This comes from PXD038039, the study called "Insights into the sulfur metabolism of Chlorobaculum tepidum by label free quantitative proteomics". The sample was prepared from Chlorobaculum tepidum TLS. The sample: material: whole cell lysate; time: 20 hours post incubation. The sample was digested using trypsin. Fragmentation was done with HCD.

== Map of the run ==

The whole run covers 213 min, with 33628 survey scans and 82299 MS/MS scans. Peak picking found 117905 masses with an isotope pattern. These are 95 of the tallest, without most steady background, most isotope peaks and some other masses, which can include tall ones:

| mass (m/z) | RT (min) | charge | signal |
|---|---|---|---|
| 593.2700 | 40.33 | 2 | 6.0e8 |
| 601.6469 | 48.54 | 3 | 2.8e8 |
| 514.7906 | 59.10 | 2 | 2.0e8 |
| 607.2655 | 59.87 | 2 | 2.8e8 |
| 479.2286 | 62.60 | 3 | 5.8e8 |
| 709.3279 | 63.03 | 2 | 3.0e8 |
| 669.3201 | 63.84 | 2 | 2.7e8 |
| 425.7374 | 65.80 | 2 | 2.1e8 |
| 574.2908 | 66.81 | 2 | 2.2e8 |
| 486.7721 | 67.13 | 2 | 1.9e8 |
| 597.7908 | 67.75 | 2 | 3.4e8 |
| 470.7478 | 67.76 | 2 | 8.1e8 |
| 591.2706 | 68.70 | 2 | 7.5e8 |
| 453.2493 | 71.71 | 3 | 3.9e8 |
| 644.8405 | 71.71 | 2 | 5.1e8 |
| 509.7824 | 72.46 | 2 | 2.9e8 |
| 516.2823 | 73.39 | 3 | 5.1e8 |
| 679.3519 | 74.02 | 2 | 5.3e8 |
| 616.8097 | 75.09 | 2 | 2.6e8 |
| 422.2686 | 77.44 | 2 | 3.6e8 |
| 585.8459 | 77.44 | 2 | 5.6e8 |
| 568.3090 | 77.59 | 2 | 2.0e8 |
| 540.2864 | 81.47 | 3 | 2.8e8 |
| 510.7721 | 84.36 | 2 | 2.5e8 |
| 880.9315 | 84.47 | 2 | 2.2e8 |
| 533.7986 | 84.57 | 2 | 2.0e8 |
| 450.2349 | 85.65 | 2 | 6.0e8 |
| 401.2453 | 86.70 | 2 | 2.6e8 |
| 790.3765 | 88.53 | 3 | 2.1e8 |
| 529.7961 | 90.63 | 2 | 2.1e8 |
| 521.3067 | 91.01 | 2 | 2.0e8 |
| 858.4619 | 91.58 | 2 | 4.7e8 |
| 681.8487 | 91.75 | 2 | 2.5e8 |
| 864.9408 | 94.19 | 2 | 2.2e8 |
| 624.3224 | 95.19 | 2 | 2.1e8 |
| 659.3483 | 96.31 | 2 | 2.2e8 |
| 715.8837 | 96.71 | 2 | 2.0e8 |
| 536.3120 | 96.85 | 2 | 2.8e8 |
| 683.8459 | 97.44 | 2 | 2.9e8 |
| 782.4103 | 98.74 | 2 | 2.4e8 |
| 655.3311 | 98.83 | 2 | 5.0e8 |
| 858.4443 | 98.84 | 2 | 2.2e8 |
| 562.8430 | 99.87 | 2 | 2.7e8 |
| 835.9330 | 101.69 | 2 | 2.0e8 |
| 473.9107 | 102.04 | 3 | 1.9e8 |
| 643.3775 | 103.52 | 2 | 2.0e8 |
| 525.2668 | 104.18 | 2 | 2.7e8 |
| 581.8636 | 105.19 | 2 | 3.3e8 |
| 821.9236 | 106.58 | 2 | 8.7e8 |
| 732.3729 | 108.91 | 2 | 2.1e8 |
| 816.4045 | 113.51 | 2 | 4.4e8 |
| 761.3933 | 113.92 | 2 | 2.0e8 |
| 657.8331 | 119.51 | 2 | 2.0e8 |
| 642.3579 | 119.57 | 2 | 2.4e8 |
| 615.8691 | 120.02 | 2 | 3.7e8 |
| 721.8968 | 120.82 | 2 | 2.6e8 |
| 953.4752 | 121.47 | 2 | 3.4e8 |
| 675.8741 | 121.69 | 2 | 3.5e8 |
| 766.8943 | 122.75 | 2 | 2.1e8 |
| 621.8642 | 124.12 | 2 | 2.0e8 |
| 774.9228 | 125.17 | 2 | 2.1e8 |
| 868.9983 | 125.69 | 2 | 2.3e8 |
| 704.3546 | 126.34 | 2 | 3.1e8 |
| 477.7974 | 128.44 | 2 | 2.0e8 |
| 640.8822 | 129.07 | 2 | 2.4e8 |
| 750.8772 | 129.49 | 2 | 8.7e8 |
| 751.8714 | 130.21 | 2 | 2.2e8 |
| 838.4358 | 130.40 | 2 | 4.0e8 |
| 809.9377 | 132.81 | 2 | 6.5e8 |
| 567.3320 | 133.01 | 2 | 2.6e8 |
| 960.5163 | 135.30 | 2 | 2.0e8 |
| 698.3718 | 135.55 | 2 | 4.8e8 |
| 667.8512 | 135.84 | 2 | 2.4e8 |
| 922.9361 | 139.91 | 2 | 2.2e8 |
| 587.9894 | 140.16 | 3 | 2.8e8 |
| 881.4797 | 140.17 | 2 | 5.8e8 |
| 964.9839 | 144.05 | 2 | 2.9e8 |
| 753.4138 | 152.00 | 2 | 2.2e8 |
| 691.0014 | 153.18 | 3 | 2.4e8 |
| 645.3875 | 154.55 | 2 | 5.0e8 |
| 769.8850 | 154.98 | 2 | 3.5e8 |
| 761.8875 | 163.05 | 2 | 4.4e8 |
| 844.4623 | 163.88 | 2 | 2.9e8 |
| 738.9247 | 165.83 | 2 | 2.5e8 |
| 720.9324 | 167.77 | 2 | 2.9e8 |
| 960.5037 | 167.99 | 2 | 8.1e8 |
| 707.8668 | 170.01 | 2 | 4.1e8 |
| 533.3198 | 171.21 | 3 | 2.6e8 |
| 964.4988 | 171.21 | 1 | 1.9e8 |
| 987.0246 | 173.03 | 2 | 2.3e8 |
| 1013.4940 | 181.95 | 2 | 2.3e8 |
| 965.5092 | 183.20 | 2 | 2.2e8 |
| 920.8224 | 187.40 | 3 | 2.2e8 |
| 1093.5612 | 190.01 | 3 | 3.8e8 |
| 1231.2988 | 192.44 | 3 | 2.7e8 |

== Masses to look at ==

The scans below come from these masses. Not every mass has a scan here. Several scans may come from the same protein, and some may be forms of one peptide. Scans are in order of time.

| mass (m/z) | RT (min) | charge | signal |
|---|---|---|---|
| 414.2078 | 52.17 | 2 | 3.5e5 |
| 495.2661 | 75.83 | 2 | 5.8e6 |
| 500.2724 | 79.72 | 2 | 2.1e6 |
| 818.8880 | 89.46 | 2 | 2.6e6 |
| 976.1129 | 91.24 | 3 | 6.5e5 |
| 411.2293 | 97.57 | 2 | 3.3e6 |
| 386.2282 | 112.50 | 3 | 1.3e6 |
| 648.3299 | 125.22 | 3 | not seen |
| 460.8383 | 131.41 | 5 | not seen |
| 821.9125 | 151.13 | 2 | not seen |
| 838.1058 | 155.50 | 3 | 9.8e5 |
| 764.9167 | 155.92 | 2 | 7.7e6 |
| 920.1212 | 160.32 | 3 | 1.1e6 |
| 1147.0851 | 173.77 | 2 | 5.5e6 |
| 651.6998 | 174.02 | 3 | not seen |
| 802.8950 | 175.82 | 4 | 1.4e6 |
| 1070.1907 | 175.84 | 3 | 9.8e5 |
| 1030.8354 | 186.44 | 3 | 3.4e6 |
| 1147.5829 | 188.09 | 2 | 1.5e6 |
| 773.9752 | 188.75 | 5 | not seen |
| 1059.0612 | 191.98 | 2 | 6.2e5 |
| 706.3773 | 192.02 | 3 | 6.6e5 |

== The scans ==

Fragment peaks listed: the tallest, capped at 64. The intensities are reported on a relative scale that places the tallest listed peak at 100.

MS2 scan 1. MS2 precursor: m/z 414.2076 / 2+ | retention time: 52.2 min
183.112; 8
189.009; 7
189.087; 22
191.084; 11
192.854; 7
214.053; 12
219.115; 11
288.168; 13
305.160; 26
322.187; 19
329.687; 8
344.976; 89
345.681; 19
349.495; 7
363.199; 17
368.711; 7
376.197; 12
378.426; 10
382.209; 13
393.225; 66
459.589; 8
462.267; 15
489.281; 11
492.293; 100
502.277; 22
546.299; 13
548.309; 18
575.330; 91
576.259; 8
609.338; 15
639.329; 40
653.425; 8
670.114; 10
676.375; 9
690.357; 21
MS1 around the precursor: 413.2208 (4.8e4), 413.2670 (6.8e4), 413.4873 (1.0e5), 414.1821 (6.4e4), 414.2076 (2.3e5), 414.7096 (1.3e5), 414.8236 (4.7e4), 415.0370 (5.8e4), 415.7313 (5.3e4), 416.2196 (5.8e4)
Call: STM[+15.9949]VAFR
Confidence in the match: near certain
From: Acetyltransferase, GNAT family (CT1099, Q8KDF1)
Labelled peaks:
y_2 322.19
y_3 393.23
y_4 492.29
y_5 639.33
b_2 189.09
y_2-NH3 305.16
y_3-NH3 376.20
y_5-CH4SO 575.33
y_6-CH4SO 676.38
p-CH4SO²⁺ 382.21

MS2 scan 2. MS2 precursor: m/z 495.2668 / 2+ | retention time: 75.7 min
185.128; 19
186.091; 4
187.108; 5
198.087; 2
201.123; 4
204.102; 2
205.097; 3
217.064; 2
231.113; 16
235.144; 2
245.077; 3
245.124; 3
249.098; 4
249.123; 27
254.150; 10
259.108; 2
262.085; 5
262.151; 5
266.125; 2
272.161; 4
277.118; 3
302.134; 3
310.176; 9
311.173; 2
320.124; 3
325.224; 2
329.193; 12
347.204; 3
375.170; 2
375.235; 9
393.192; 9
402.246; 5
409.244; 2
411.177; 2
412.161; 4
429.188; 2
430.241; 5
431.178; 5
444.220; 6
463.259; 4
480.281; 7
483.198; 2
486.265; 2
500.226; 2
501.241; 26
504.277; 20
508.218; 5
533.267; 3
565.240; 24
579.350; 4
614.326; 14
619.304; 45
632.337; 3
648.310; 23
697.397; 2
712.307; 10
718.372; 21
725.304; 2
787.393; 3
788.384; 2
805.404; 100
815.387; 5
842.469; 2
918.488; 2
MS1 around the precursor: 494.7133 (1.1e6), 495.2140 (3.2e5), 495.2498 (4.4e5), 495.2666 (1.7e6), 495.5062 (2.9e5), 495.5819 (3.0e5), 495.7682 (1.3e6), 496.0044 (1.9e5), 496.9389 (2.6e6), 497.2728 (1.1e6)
Call: ALSVDEISR
Confidence in the match: near certain
From: HTH cro/C1-type domain-containing protein (CT1997, Q8KB01)
Labelled peaks:
y_2 262.15
y_3 375.24
y_4 504.28
y_5 619.30
y_6 718.37
y_7 805.40
y_8 918.49
b_2 185.13
b_3 272.16
y_2-NH3 245.12
y_4-H2O 486.27
y_7-H2O 787.39
y_7-NH3 788.38
b_3-H2O 254.15
int SV 187.11
int LS 201.12
int DE 245.08
int SVD 302.13
int SVDE 431.18
Likely interfering peptide: QHYAQNYVAVYK (3+, m/z 495.25): b_2 266.13, y_2 310.18, y_3 409.24, b_3 429.19, y_4 480.28, b_4 500.23, y_5 579.35

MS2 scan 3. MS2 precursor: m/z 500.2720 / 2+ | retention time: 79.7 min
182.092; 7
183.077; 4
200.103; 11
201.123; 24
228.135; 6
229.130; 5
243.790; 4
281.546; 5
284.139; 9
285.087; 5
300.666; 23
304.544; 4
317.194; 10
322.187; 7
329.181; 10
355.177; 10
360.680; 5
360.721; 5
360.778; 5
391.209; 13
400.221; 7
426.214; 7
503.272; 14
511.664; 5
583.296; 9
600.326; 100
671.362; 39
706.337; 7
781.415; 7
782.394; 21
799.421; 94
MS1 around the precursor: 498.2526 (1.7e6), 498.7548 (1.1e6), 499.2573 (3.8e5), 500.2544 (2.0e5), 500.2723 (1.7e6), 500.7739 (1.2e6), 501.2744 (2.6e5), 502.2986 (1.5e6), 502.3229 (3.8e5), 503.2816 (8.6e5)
Call: TVQAPWAAR
Confidence in the match: near certain
From: Transposase (CT0446, Q8K5E6)
Labelled peaks:
y_3 317.19
y_4 503.27
y_5 600.33
y_5²⁺ 300.67
y_6 671.36
y_7 799.42
b_2 201.12
b_3 329.18
b_4 400.22
y_2-NH3 229.13
y_5-NH3 583.30
y_7-NH3 782.39
int QA 200.10
int VQ 228.14
int PW 284.14
int APW 355.18
int APWA 426.21

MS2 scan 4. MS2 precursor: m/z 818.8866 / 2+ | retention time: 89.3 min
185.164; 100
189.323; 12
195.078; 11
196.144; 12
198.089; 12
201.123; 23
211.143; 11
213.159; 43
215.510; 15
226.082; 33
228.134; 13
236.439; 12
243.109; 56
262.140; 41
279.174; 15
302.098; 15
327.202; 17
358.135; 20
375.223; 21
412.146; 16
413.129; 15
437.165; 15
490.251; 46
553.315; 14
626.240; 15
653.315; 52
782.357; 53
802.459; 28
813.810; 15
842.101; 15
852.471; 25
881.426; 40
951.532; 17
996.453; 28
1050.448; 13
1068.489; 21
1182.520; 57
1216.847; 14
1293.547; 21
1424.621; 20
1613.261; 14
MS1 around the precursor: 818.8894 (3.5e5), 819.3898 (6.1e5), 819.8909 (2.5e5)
Call: VLNQDADVEYDLDK
Confidence in the match: near certain
From: Cold shock-like protein CspG (cpsG, Q8KES2)
Labelled peaks:
y_2 262.14
y_3 375.22
y_4 490.25
y_5 653.32
y_6 782.36
y_7 881.43
y_8 996.45
y_10 1182.52
y_12 1424.62
b_2 213.16
b_3 327.20
y_11-NH3 1293.55
a_2 185.16
int LN 228.13
int NQ 243.11
int DAD 302.10
int NQD 358.14

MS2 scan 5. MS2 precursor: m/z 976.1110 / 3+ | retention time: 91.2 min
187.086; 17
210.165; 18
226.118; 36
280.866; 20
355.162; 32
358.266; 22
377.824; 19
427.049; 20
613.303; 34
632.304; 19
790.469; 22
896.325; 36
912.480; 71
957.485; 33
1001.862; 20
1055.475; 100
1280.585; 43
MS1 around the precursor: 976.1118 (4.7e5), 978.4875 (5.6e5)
Call: no confident match

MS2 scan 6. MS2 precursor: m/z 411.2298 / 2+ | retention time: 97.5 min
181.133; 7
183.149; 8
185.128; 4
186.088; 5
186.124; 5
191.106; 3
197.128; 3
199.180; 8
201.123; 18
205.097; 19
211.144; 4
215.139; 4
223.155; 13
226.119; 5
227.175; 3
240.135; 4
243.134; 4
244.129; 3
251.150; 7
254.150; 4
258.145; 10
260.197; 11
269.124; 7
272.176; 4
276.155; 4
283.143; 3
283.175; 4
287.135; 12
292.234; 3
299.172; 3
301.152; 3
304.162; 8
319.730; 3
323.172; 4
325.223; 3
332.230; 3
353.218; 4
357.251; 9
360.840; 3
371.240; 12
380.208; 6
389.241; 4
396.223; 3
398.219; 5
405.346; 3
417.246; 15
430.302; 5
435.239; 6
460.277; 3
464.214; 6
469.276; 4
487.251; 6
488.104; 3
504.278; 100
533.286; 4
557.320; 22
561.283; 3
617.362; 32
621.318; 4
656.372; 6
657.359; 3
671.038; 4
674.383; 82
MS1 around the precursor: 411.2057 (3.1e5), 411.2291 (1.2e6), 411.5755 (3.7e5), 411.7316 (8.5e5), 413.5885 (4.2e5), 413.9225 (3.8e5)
Call: FGISLER
Confidence in the match: near certain
From: Putative nickel-responsive regulator (CT0472, Q8KF60)
Labelled peaks:
y_2 304.16
y_3 417.25
y_4 504.28
y_5 617.36
y_6 674.38
b_2 205.10
y_2-NH3 287.14
y_4-NH3 487.25
y_4-NH3²⁺ 244.13
y_6-H2O 656.37
y_6-NH3 657.36
int IS 201.12
int LE-CO 215.14
int GIS-H2O 240.14
int LE 243.13
int GIS 258.15

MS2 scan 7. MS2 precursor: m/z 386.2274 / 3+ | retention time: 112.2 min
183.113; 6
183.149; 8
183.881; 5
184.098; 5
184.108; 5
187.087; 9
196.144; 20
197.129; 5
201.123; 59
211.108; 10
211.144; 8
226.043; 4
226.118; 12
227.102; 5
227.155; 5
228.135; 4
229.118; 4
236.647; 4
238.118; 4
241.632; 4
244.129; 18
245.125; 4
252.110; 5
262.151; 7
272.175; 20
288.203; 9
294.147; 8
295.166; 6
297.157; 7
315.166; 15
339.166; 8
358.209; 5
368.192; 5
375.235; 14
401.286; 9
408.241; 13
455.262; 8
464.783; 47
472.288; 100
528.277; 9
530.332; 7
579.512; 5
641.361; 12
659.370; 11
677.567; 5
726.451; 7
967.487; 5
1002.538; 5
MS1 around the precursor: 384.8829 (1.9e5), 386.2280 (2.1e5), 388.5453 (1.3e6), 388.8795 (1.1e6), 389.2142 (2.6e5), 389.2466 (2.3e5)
Call: DLIREELLR
Confidence in the match: near certain
From: Putative nickel-responsive regulator (CT0472, Q8KF60)
Labelled peaks:
y_2 288.20
y_3 401.29
y_4 530.33
y_5 659.37
y_6²⁺ 408.24
y_7²⁺ 464.78
b_2 229.12
y_5-H2O 641.36
b_2-H2O 211.11
a_2 201.12
int IREE 528.28

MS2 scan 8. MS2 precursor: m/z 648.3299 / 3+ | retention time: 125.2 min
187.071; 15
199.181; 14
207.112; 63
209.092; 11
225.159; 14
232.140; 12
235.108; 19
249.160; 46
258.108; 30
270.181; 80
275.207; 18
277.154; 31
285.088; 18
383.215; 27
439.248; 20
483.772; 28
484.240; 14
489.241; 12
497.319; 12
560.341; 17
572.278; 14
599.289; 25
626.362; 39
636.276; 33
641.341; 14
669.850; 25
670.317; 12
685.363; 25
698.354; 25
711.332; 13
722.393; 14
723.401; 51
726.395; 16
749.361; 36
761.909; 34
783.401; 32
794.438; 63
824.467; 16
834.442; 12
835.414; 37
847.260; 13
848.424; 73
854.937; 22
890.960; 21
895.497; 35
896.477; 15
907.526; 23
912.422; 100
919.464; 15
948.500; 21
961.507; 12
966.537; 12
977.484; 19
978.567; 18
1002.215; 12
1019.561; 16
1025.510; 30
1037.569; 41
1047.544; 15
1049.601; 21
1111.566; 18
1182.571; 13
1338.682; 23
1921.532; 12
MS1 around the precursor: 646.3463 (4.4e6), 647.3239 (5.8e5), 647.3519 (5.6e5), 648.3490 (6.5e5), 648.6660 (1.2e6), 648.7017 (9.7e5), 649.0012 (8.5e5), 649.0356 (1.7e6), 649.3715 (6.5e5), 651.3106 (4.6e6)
Call: YAGEAIGGLYLHVTDHAR
Confidence in the match: near certain
From: DUF1343 domain-containing protein (CT2057, Q8KAU5)
Labelled peaks:
y_3 383.22
y_5 599.29
y_6 698.35
y_7 835.41
y_8 948.50
y_9 1111.57
y_11²⁺ 641.34
y_12 1338.68
y_12²⁺ 669.85
y_13²⁺ 726.40
y_14²⁺ 761.91
y_16²⁺ 854.94
b_2 235.11
b_10-H2O 977.48
a_2 207.11
int AGE 258.11
Likely interfering peptide: LYVRPTSETIIWSSYK (3+, m/z 648.35): b_2 277.15, y_4 484.24, y_5 670.32, y_6 783.40, b_9 1047.54

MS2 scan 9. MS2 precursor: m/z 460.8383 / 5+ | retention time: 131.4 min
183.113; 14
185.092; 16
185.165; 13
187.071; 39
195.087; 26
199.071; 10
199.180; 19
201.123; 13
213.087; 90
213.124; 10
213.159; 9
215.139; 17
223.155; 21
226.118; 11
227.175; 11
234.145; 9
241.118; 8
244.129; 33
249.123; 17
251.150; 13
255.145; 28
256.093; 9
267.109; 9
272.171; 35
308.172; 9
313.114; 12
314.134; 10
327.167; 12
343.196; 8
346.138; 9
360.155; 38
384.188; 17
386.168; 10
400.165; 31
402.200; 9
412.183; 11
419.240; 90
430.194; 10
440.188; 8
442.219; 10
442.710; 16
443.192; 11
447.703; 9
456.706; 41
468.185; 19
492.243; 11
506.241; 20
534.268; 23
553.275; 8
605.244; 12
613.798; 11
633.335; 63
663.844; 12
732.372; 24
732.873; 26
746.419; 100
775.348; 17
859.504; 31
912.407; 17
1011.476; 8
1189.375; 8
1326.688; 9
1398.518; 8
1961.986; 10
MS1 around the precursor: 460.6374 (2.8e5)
Call: no peptide assigned

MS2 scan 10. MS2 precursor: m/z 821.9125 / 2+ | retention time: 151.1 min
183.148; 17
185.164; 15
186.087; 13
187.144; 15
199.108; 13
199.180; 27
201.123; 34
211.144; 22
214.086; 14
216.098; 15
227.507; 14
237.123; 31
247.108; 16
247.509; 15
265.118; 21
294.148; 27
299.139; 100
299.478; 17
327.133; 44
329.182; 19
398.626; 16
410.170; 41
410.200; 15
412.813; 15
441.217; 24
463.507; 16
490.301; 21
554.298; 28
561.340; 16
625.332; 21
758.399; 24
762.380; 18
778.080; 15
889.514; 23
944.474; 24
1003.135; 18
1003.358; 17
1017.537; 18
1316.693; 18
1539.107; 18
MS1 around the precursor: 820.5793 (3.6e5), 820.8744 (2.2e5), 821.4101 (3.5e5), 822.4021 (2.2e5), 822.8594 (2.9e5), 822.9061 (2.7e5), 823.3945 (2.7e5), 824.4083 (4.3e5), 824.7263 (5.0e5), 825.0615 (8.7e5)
Call: YYTYVNTLALFM[+15.9949]K
Confidence in the match: very likely
From: DUF1343 domain-containing protein (CT2057, Q8KAU5)
Labelled peaks:
y_2 294.15
y_3 441.22
y_4 554.30
y_5 625.33
y_11 1316.69
b_2 327.13
y_4-CH4SO 490.30
y_5-CH4SO 561.34
y_8-CH4SO 889.51
b_3-H2O 410.17
a_2 299.14
int NTL 329.18

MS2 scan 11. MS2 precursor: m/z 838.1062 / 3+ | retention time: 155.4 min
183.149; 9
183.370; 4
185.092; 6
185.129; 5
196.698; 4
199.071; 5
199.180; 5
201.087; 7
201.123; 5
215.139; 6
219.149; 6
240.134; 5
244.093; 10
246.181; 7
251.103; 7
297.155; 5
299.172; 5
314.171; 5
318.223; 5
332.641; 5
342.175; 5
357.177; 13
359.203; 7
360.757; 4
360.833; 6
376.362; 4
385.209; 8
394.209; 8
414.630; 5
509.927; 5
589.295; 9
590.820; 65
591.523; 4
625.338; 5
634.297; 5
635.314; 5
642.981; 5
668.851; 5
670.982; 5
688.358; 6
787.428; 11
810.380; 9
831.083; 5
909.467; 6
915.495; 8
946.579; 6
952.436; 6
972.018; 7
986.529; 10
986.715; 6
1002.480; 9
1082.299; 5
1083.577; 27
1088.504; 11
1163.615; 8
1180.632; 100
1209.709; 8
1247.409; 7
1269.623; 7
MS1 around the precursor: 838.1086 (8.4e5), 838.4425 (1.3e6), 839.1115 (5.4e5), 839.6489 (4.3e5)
Call: NELGVSASNFSILPPAQVVTESPR
Confidence in the match: very likely
From: HTH cro/C1-type domain-containing protein (CT1997, Q8KB01)
Labelled peaks:
y_3 359.20
y_5 589.30
y_6 688.36
y_7 787.43
y_8 915.50
y_9 986.53
y_10 1083.58
y_11 1180.63
y_11²⁺ 590.82
b_2 244.09
b_3 357.18
y_3-NH3 342.18
y_7-H2O²⁺ 385.21
y_11-NH3 1163.62
b_11-H2O 1088.50
int SP 185.09
int SI 201.12
int PAQ 297.16
int AQV 299.17
int PPAQ 394.21

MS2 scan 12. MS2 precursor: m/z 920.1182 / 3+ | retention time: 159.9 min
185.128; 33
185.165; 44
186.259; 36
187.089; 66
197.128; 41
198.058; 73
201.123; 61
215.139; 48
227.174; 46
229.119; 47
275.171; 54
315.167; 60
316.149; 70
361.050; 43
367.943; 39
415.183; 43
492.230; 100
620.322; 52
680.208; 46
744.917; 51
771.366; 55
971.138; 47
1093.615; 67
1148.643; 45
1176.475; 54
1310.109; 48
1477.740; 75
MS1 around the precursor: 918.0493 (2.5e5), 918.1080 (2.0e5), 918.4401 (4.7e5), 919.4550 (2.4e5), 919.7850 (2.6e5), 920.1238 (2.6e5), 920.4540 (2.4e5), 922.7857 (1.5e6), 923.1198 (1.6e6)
Call: unassigned

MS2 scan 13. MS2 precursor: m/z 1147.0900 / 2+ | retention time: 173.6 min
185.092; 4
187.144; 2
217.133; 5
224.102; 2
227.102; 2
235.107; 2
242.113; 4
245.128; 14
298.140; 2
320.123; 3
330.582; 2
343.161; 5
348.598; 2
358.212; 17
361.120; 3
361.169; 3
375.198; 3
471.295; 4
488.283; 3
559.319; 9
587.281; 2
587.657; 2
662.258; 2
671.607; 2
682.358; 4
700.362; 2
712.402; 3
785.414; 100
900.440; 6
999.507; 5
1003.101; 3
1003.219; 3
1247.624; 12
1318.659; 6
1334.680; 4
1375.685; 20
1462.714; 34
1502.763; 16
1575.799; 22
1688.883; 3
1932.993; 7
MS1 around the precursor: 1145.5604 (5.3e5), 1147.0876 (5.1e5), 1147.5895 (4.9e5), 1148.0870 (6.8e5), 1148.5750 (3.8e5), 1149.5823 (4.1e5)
Call: GTTTPFLLSGATFVDPEALAER
Confidence in the match: near certain
From: DUF1343 domain-containing protein (CT2057, Q8KAU5)
Labelled peaks:
y_3 375.20
y_4 488.28
y_5 559.32
y_7 785.41
y_8 900.44
y_9 999.51
y_11 1247.62
y_12 1318.66
y_13 1375.69
y_14 1462.71
y_15 1575.80
y_16 1688.88
y_18 1932.99
b_4 361.17
b_3-H2O 242.11
b_4-H2O 343.16
b_6-H2O 587.28
b_7-H2O 700.36
int PF-CO 217.13
int PE 227.10
int PF 245.13
int PEA 298.14
int PFL 358.21
int PFLL 471.30

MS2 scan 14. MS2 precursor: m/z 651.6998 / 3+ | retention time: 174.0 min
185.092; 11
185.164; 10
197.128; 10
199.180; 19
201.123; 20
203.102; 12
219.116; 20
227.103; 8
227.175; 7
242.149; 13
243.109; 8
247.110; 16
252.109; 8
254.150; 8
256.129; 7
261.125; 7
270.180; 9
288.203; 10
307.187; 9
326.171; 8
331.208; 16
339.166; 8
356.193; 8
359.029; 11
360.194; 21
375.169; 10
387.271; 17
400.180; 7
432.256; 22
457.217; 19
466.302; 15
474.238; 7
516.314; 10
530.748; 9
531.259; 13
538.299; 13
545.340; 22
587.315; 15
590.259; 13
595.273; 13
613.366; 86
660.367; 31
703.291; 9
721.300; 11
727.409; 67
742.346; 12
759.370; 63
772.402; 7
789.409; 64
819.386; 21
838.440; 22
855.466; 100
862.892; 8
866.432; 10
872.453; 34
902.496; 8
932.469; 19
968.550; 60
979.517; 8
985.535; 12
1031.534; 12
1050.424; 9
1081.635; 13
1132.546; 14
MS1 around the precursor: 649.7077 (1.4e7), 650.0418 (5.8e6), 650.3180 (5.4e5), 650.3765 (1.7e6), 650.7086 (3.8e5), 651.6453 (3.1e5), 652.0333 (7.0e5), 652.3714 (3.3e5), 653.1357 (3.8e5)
Call: M[+15.9949]VINGLDILLQNPEVLR
Confidence in the match: near certain
From: DUF1343 domain-containing protein (CT2057, Q8KAU5)
Labelled peaks:
y_2 288.20
y_3 387.27
y_4 516.31
y_5 613.37
y_5²⁺ 307.19
y_6 727.41
y_7 855.47
y_8 968.55
y_9 1081.64
b_2 247.11
b_3 360.19
b_4 474.24
b_5 531.26
b_7 759.37
b_8 872.45
b_9 985.54
y_7-NH3 838.44
b_7-NH3 742.35
a_2 219.12
int IL-CO 199.18
int PE 227.10
int IL 227.18
int LQ 242.15
int QN 243.11
int PEV 326.17
int LQN 356.19
int NGLD 400.18

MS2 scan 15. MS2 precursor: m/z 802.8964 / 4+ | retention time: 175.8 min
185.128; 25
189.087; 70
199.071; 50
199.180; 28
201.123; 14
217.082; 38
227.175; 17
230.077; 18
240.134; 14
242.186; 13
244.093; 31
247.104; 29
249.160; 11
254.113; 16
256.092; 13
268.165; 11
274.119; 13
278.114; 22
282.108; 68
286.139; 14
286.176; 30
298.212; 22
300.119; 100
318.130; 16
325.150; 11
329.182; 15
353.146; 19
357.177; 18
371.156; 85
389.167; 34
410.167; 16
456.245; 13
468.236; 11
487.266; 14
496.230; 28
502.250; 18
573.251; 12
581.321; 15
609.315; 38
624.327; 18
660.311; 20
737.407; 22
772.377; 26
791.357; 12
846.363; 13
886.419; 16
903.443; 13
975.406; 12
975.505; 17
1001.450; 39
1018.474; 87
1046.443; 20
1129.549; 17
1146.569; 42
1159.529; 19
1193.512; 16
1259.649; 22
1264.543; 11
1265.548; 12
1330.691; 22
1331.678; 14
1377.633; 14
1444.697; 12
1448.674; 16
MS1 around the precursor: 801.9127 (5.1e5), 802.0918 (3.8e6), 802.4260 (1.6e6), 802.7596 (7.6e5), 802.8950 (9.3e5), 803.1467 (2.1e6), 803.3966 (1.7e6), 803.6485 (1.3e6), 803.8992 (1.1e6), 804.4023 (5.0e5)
Call: DTTAIIASWEKDEAEFAAIKPNFHLYNN
Confidence in the match: very likely
From: DUF1343 domain-containing protein (CT2057, Q8KAU5)
Labelled peaks:
y_2 247.10
y_3 410.17
y_5 660.31
y_8 1018.47
y_9 1146.57
y_10 1259.65
y_11 1330.69
b_2 217.08
b_3 318.13
b_4 389.17
b_5 502.25
y_2-NH3 230.08
y_8-NH3 1001.45
y_9-NH3 1129.55
b_2-H2O 199.07
b_3-H2O 300.12
b_4-H2O 371.16
a_2 189.09
int AI 185.13
int II-CO 199.18
int II 227.18
int IK 242.19
int TAI-H2O 268.17
int SW 274.12
int YN 278.11
int TAI 286.18
int AII 298.21
int KPNF 487.27
int PNFH 496.23
int PNFHL 609.32
int PNFHLY 772.38

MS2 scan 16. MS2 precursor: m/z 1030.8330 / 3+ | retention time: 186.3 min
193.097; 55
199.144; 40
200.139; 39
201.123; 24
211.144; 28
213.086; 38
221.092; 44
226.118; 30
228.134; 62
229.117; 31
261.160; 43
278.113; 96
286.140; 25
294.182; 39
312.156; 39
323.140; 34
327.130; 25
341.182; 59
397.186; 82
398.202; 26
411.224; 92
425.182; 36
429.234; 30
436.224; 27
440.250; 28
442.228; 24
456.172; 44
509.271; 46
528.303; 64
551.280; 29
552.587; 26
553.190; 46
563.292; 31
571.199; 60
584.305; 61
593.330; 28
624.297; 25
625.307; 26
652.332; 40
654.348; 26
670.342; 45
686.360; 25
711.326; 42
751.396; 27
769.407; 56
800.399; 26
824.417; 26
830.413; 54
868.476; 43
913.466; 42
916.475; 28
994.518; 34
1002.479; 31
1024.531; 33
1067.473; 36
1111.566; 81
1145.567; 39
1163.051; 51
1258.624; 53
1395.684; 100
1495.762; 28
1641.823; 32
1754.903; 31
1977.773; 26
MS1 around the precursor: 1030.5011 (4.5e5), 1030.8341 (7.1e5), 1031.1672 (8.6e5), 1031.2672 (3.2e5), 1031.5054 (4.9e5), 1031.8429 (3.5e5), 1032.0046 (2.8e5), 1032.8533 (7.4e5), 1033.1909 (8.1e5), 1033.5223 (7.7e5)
Call: GYGFILNPDGGEDIFVHFSSIISDQSFK selected as M+1
Confidence in the match: very likely
Runners-up: GYGFILN[+0.9840]PDGGEDIFVHFSSIISDQSFK, long shot
The 1 Da shift has two readings: isotope or deamidation.
From: Cold shock-like protein CspG (cpsG, Q8KES2)
Labelled peaks (first sequence):
y_2 294.18
y_4 509.27
y_5 624.30
y_6 711.33
y_7 824.42
y_9 1024.53
y_10 1111.57
y_11 1258.62
y_12 1395.68
y_14 1641.82
y_15 1754.90
y_21²⁺ 1163.05
b_2 221.09
b_3 278.11
b_4 425.18
a_2 193.10
a_4 397.19
int NPD 327.13
int IISD 429.23
int PDGGE 456.17
int PDGGED 571.20

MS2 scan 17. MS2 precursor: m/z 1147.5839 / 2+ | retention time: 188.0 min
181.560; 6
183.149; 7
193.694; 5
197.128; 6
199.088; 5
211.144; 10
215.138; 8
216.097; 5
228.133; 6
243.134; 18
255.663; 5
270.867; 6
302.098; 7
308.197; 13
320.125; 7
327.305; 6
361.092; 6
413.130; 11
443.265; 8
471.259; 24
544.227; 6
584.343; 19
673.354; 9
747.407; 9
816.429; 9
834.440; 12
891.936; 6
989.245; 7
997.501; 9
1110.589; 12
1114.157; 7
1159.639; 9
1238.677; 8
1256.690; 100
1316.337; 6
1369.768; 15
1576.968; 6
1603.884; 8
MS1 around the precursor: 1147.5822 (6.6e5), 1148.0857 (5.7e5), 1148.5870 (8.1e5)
Call: LEEGDFSFLPPLYIYSYLK
Confidence in the match: very likely
From: HTH cro/C1-type domain-containing protein (CT1997, Q8KB01)
Labelled peaks:
y_5 673.35
y_9 1159.64
y_10 1256.69
y_11 1369.77
y_13 1603.88
b_2 243.13
b_5 544.23
y_10-H2O 1238.68
a_2 215.14
int LP-CO 183.15
int LP 211.14
int EGD 302.10
int LPP 308.20
int GDF 320.13
int PPLY 471.26
int PPLYI 584.34
int PPLYIY 747.41

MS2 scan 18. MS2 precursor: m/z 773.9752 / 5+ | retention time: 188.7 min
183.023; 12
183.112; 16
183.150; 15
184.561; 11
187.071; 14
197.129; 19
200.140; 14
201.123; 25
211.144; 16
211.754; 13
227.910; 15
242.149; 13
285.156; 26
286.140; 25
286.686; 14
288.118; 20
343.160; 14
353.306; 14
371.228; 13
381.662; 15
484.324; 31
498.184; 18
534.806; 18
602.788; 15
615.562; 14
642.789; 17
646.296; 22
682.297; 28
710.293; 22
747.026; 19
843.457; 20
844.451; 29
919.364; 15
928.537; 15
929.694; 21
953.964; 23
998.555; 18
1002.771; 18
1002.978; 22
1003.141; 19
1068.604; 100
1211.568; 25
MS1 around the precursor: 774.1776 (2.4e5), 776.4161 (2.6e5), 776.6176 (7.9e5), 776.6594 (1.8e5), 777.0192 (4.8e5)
Call: no peptide assigned

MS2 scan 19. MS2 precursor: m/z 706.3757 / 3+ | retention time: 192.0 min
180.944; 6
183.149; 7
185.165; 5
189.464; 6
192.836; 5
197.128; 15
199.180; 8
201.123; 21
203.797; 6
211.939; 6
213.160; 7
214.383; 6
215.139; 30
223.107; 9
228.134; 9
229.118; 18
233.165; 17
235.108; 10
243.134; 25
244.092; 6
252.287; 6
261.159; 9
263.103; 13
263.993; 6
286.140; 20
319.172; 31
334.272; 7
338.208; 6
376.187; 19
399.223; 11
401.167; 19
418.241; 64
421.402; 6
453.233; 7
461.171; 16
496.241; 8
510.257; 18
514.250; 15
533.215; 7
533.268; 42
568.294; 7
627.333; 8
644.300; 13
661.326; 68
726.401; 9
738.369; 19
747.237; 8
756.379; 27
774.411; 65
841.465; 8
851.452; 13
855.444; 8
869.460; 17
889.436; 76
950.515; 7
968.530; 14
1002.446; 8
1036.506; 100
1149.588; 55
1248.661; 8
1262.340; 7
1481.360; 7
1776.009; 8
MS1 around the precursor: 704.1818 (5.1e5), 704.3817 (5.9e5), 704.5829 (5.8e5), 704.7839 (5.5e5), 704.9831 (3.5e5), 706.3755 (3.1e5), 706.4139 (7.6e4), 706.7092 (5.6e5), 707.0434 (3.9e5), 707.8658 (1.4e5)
Call: ELLDGLDLVLFDIQDVGSR
Confidence in the match: near certain
From: DUF1343 domain-containing protein (CT2057, Q8KAU5)
Labelled peaks:
y_3 319.17
y_4 418.24
y_5 533.27
y_6 661.33
y_7 774.41
y_8 889.44
y_9 1036.51
y_10 1149.59
y_11 1248.66
b_2 243.13
b_7 756.38
b_8 869.46
b_9 968.53
y_6-NH3 644.30
b_3-H2O 338.21
b_4-H2O 453.23
b_5-H2O 510.26
b_7-H2O 738.37
b_8-H2O 851.45
b_9-H2O 950.52
a_2 215.14
a_8 841.47
int LV-CO 185.17
int LD-CO 201.12
int LV 213.16
int LD 229.12
int LF-CO 233.17
int FD-CO 235.11
int QD 244.09
int LF 261.16
int FD 263.10
int LDG 286.14
int LFD 376.19
int LLDG 399.22
int DGLD 401.17

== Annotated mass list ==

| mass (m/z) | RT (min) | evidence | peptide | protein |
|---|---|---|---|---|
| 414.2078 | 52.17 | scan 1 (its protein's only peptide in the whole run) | STM[+15.9949]VAFR | Acetyltransferase, GNAT family (Q8KDF1) (rests on one peptide) |
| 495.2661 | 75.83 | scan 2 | ALSVDEISR | HTH cro/C1-type domain-containing protein (Q8KB01) |
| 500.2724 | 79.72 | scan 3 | TVQAPWAAR | Transposase (Q8K5E6) |
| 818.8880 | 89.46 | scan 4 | VLNQDADVEYDLDK | cpsG |
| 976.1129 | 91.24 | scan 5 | unlabelled | - |
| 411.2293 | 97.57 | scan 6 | FGISLER | CT0472 |
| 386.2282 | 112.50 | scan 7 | DLIREELLR | CT0472 |
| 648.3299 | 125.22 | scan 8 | YAGEAIGGLYLHVTDHAR | DUF1343 domain-containing protein (Q8KAU5) |
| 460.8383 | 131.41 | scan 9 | unlabelled | - |
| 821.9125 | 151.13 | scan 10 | YYTYVNTLALFM[+15.9949]K | DUF1343 domain-containing protein (Q8KAU5) |
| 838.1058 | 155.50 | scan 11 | NELGVSASNFSILPPAQVVTESPR | HTH cro/C1-type domain-containing protein (Q8KB01) |
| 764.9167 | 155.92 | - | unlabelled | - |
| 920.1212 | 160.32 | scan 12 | unlabelled | - |
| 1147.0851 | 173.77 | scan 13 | GTTTPFLLSGATFVDPEALAER | DUF1343 domain-containing protein (Q8KAU5) |
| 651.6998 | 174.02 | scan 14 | M[+15.9949]VINGLDILLQNPEVLR | DUF1343 domain-containing protein (Q8KAU5) |
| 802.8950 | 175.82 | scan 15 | DTTAIIASWEKDEAEFAAIKPNFHLYNN | DUF1343 domain-containing protein (Q8KAU5) |
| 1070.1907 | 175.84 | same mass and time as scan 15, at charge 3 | DTTAIIASWEKDEAEFAAIKPNFHLYNN | DUF1343 domain-containing protein (Q8KAU5) |
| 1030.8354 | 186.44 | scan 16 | GYGFILNPDGGEDIFVHFSSIISDQSFK selected as M+1 | cpsG |
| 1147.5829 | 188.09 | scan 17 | LEEGDFSFLPPLYIYSYLK | HTH cro/C1-type domain-containing protein (Q8KB01) |
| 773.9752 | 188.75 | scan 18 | unlabelled | - |
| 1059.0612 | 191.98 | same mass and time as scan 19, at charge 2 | ELLDGLDLVLFDIQDVGSR | DUF1343 domain-containing protein (Q8KAU5) |
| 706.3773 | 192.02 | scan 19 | ELLDGLDLVLFDIQDVGSR | DUF1343 domain-containing protein (Q8KAU5) |

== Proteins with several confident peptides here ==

- Scans 2, 11 and 17: 3 peptides of HTH cro/C1-type domain-containing protein (CT1997, Q8KB01). These scans cover residues 26-34, 46-64 and 83-106 of its 144 residues.
- Scans 4 and 16: 2 peptides of Cold shock-like protein CspG (cpsG, Q8KES2). These scans cover residues 14-55 of its 97 residues.
- Scans 6 and 7: 2 peptides of Putative nickel-responsive regulator (CT0472, Q8KF60). These scans cover residues 7-13 and 37-45 of its 134 residues.
- Scans 8, 10, 13, 14, 15 and 19: 6 peptides of DUF1343 domain-containing protein (CT2057, Q8KAU5). These scans cover residues 1-17, 94-125, 244-265, 288-305 and 361-388 of its 388 residues.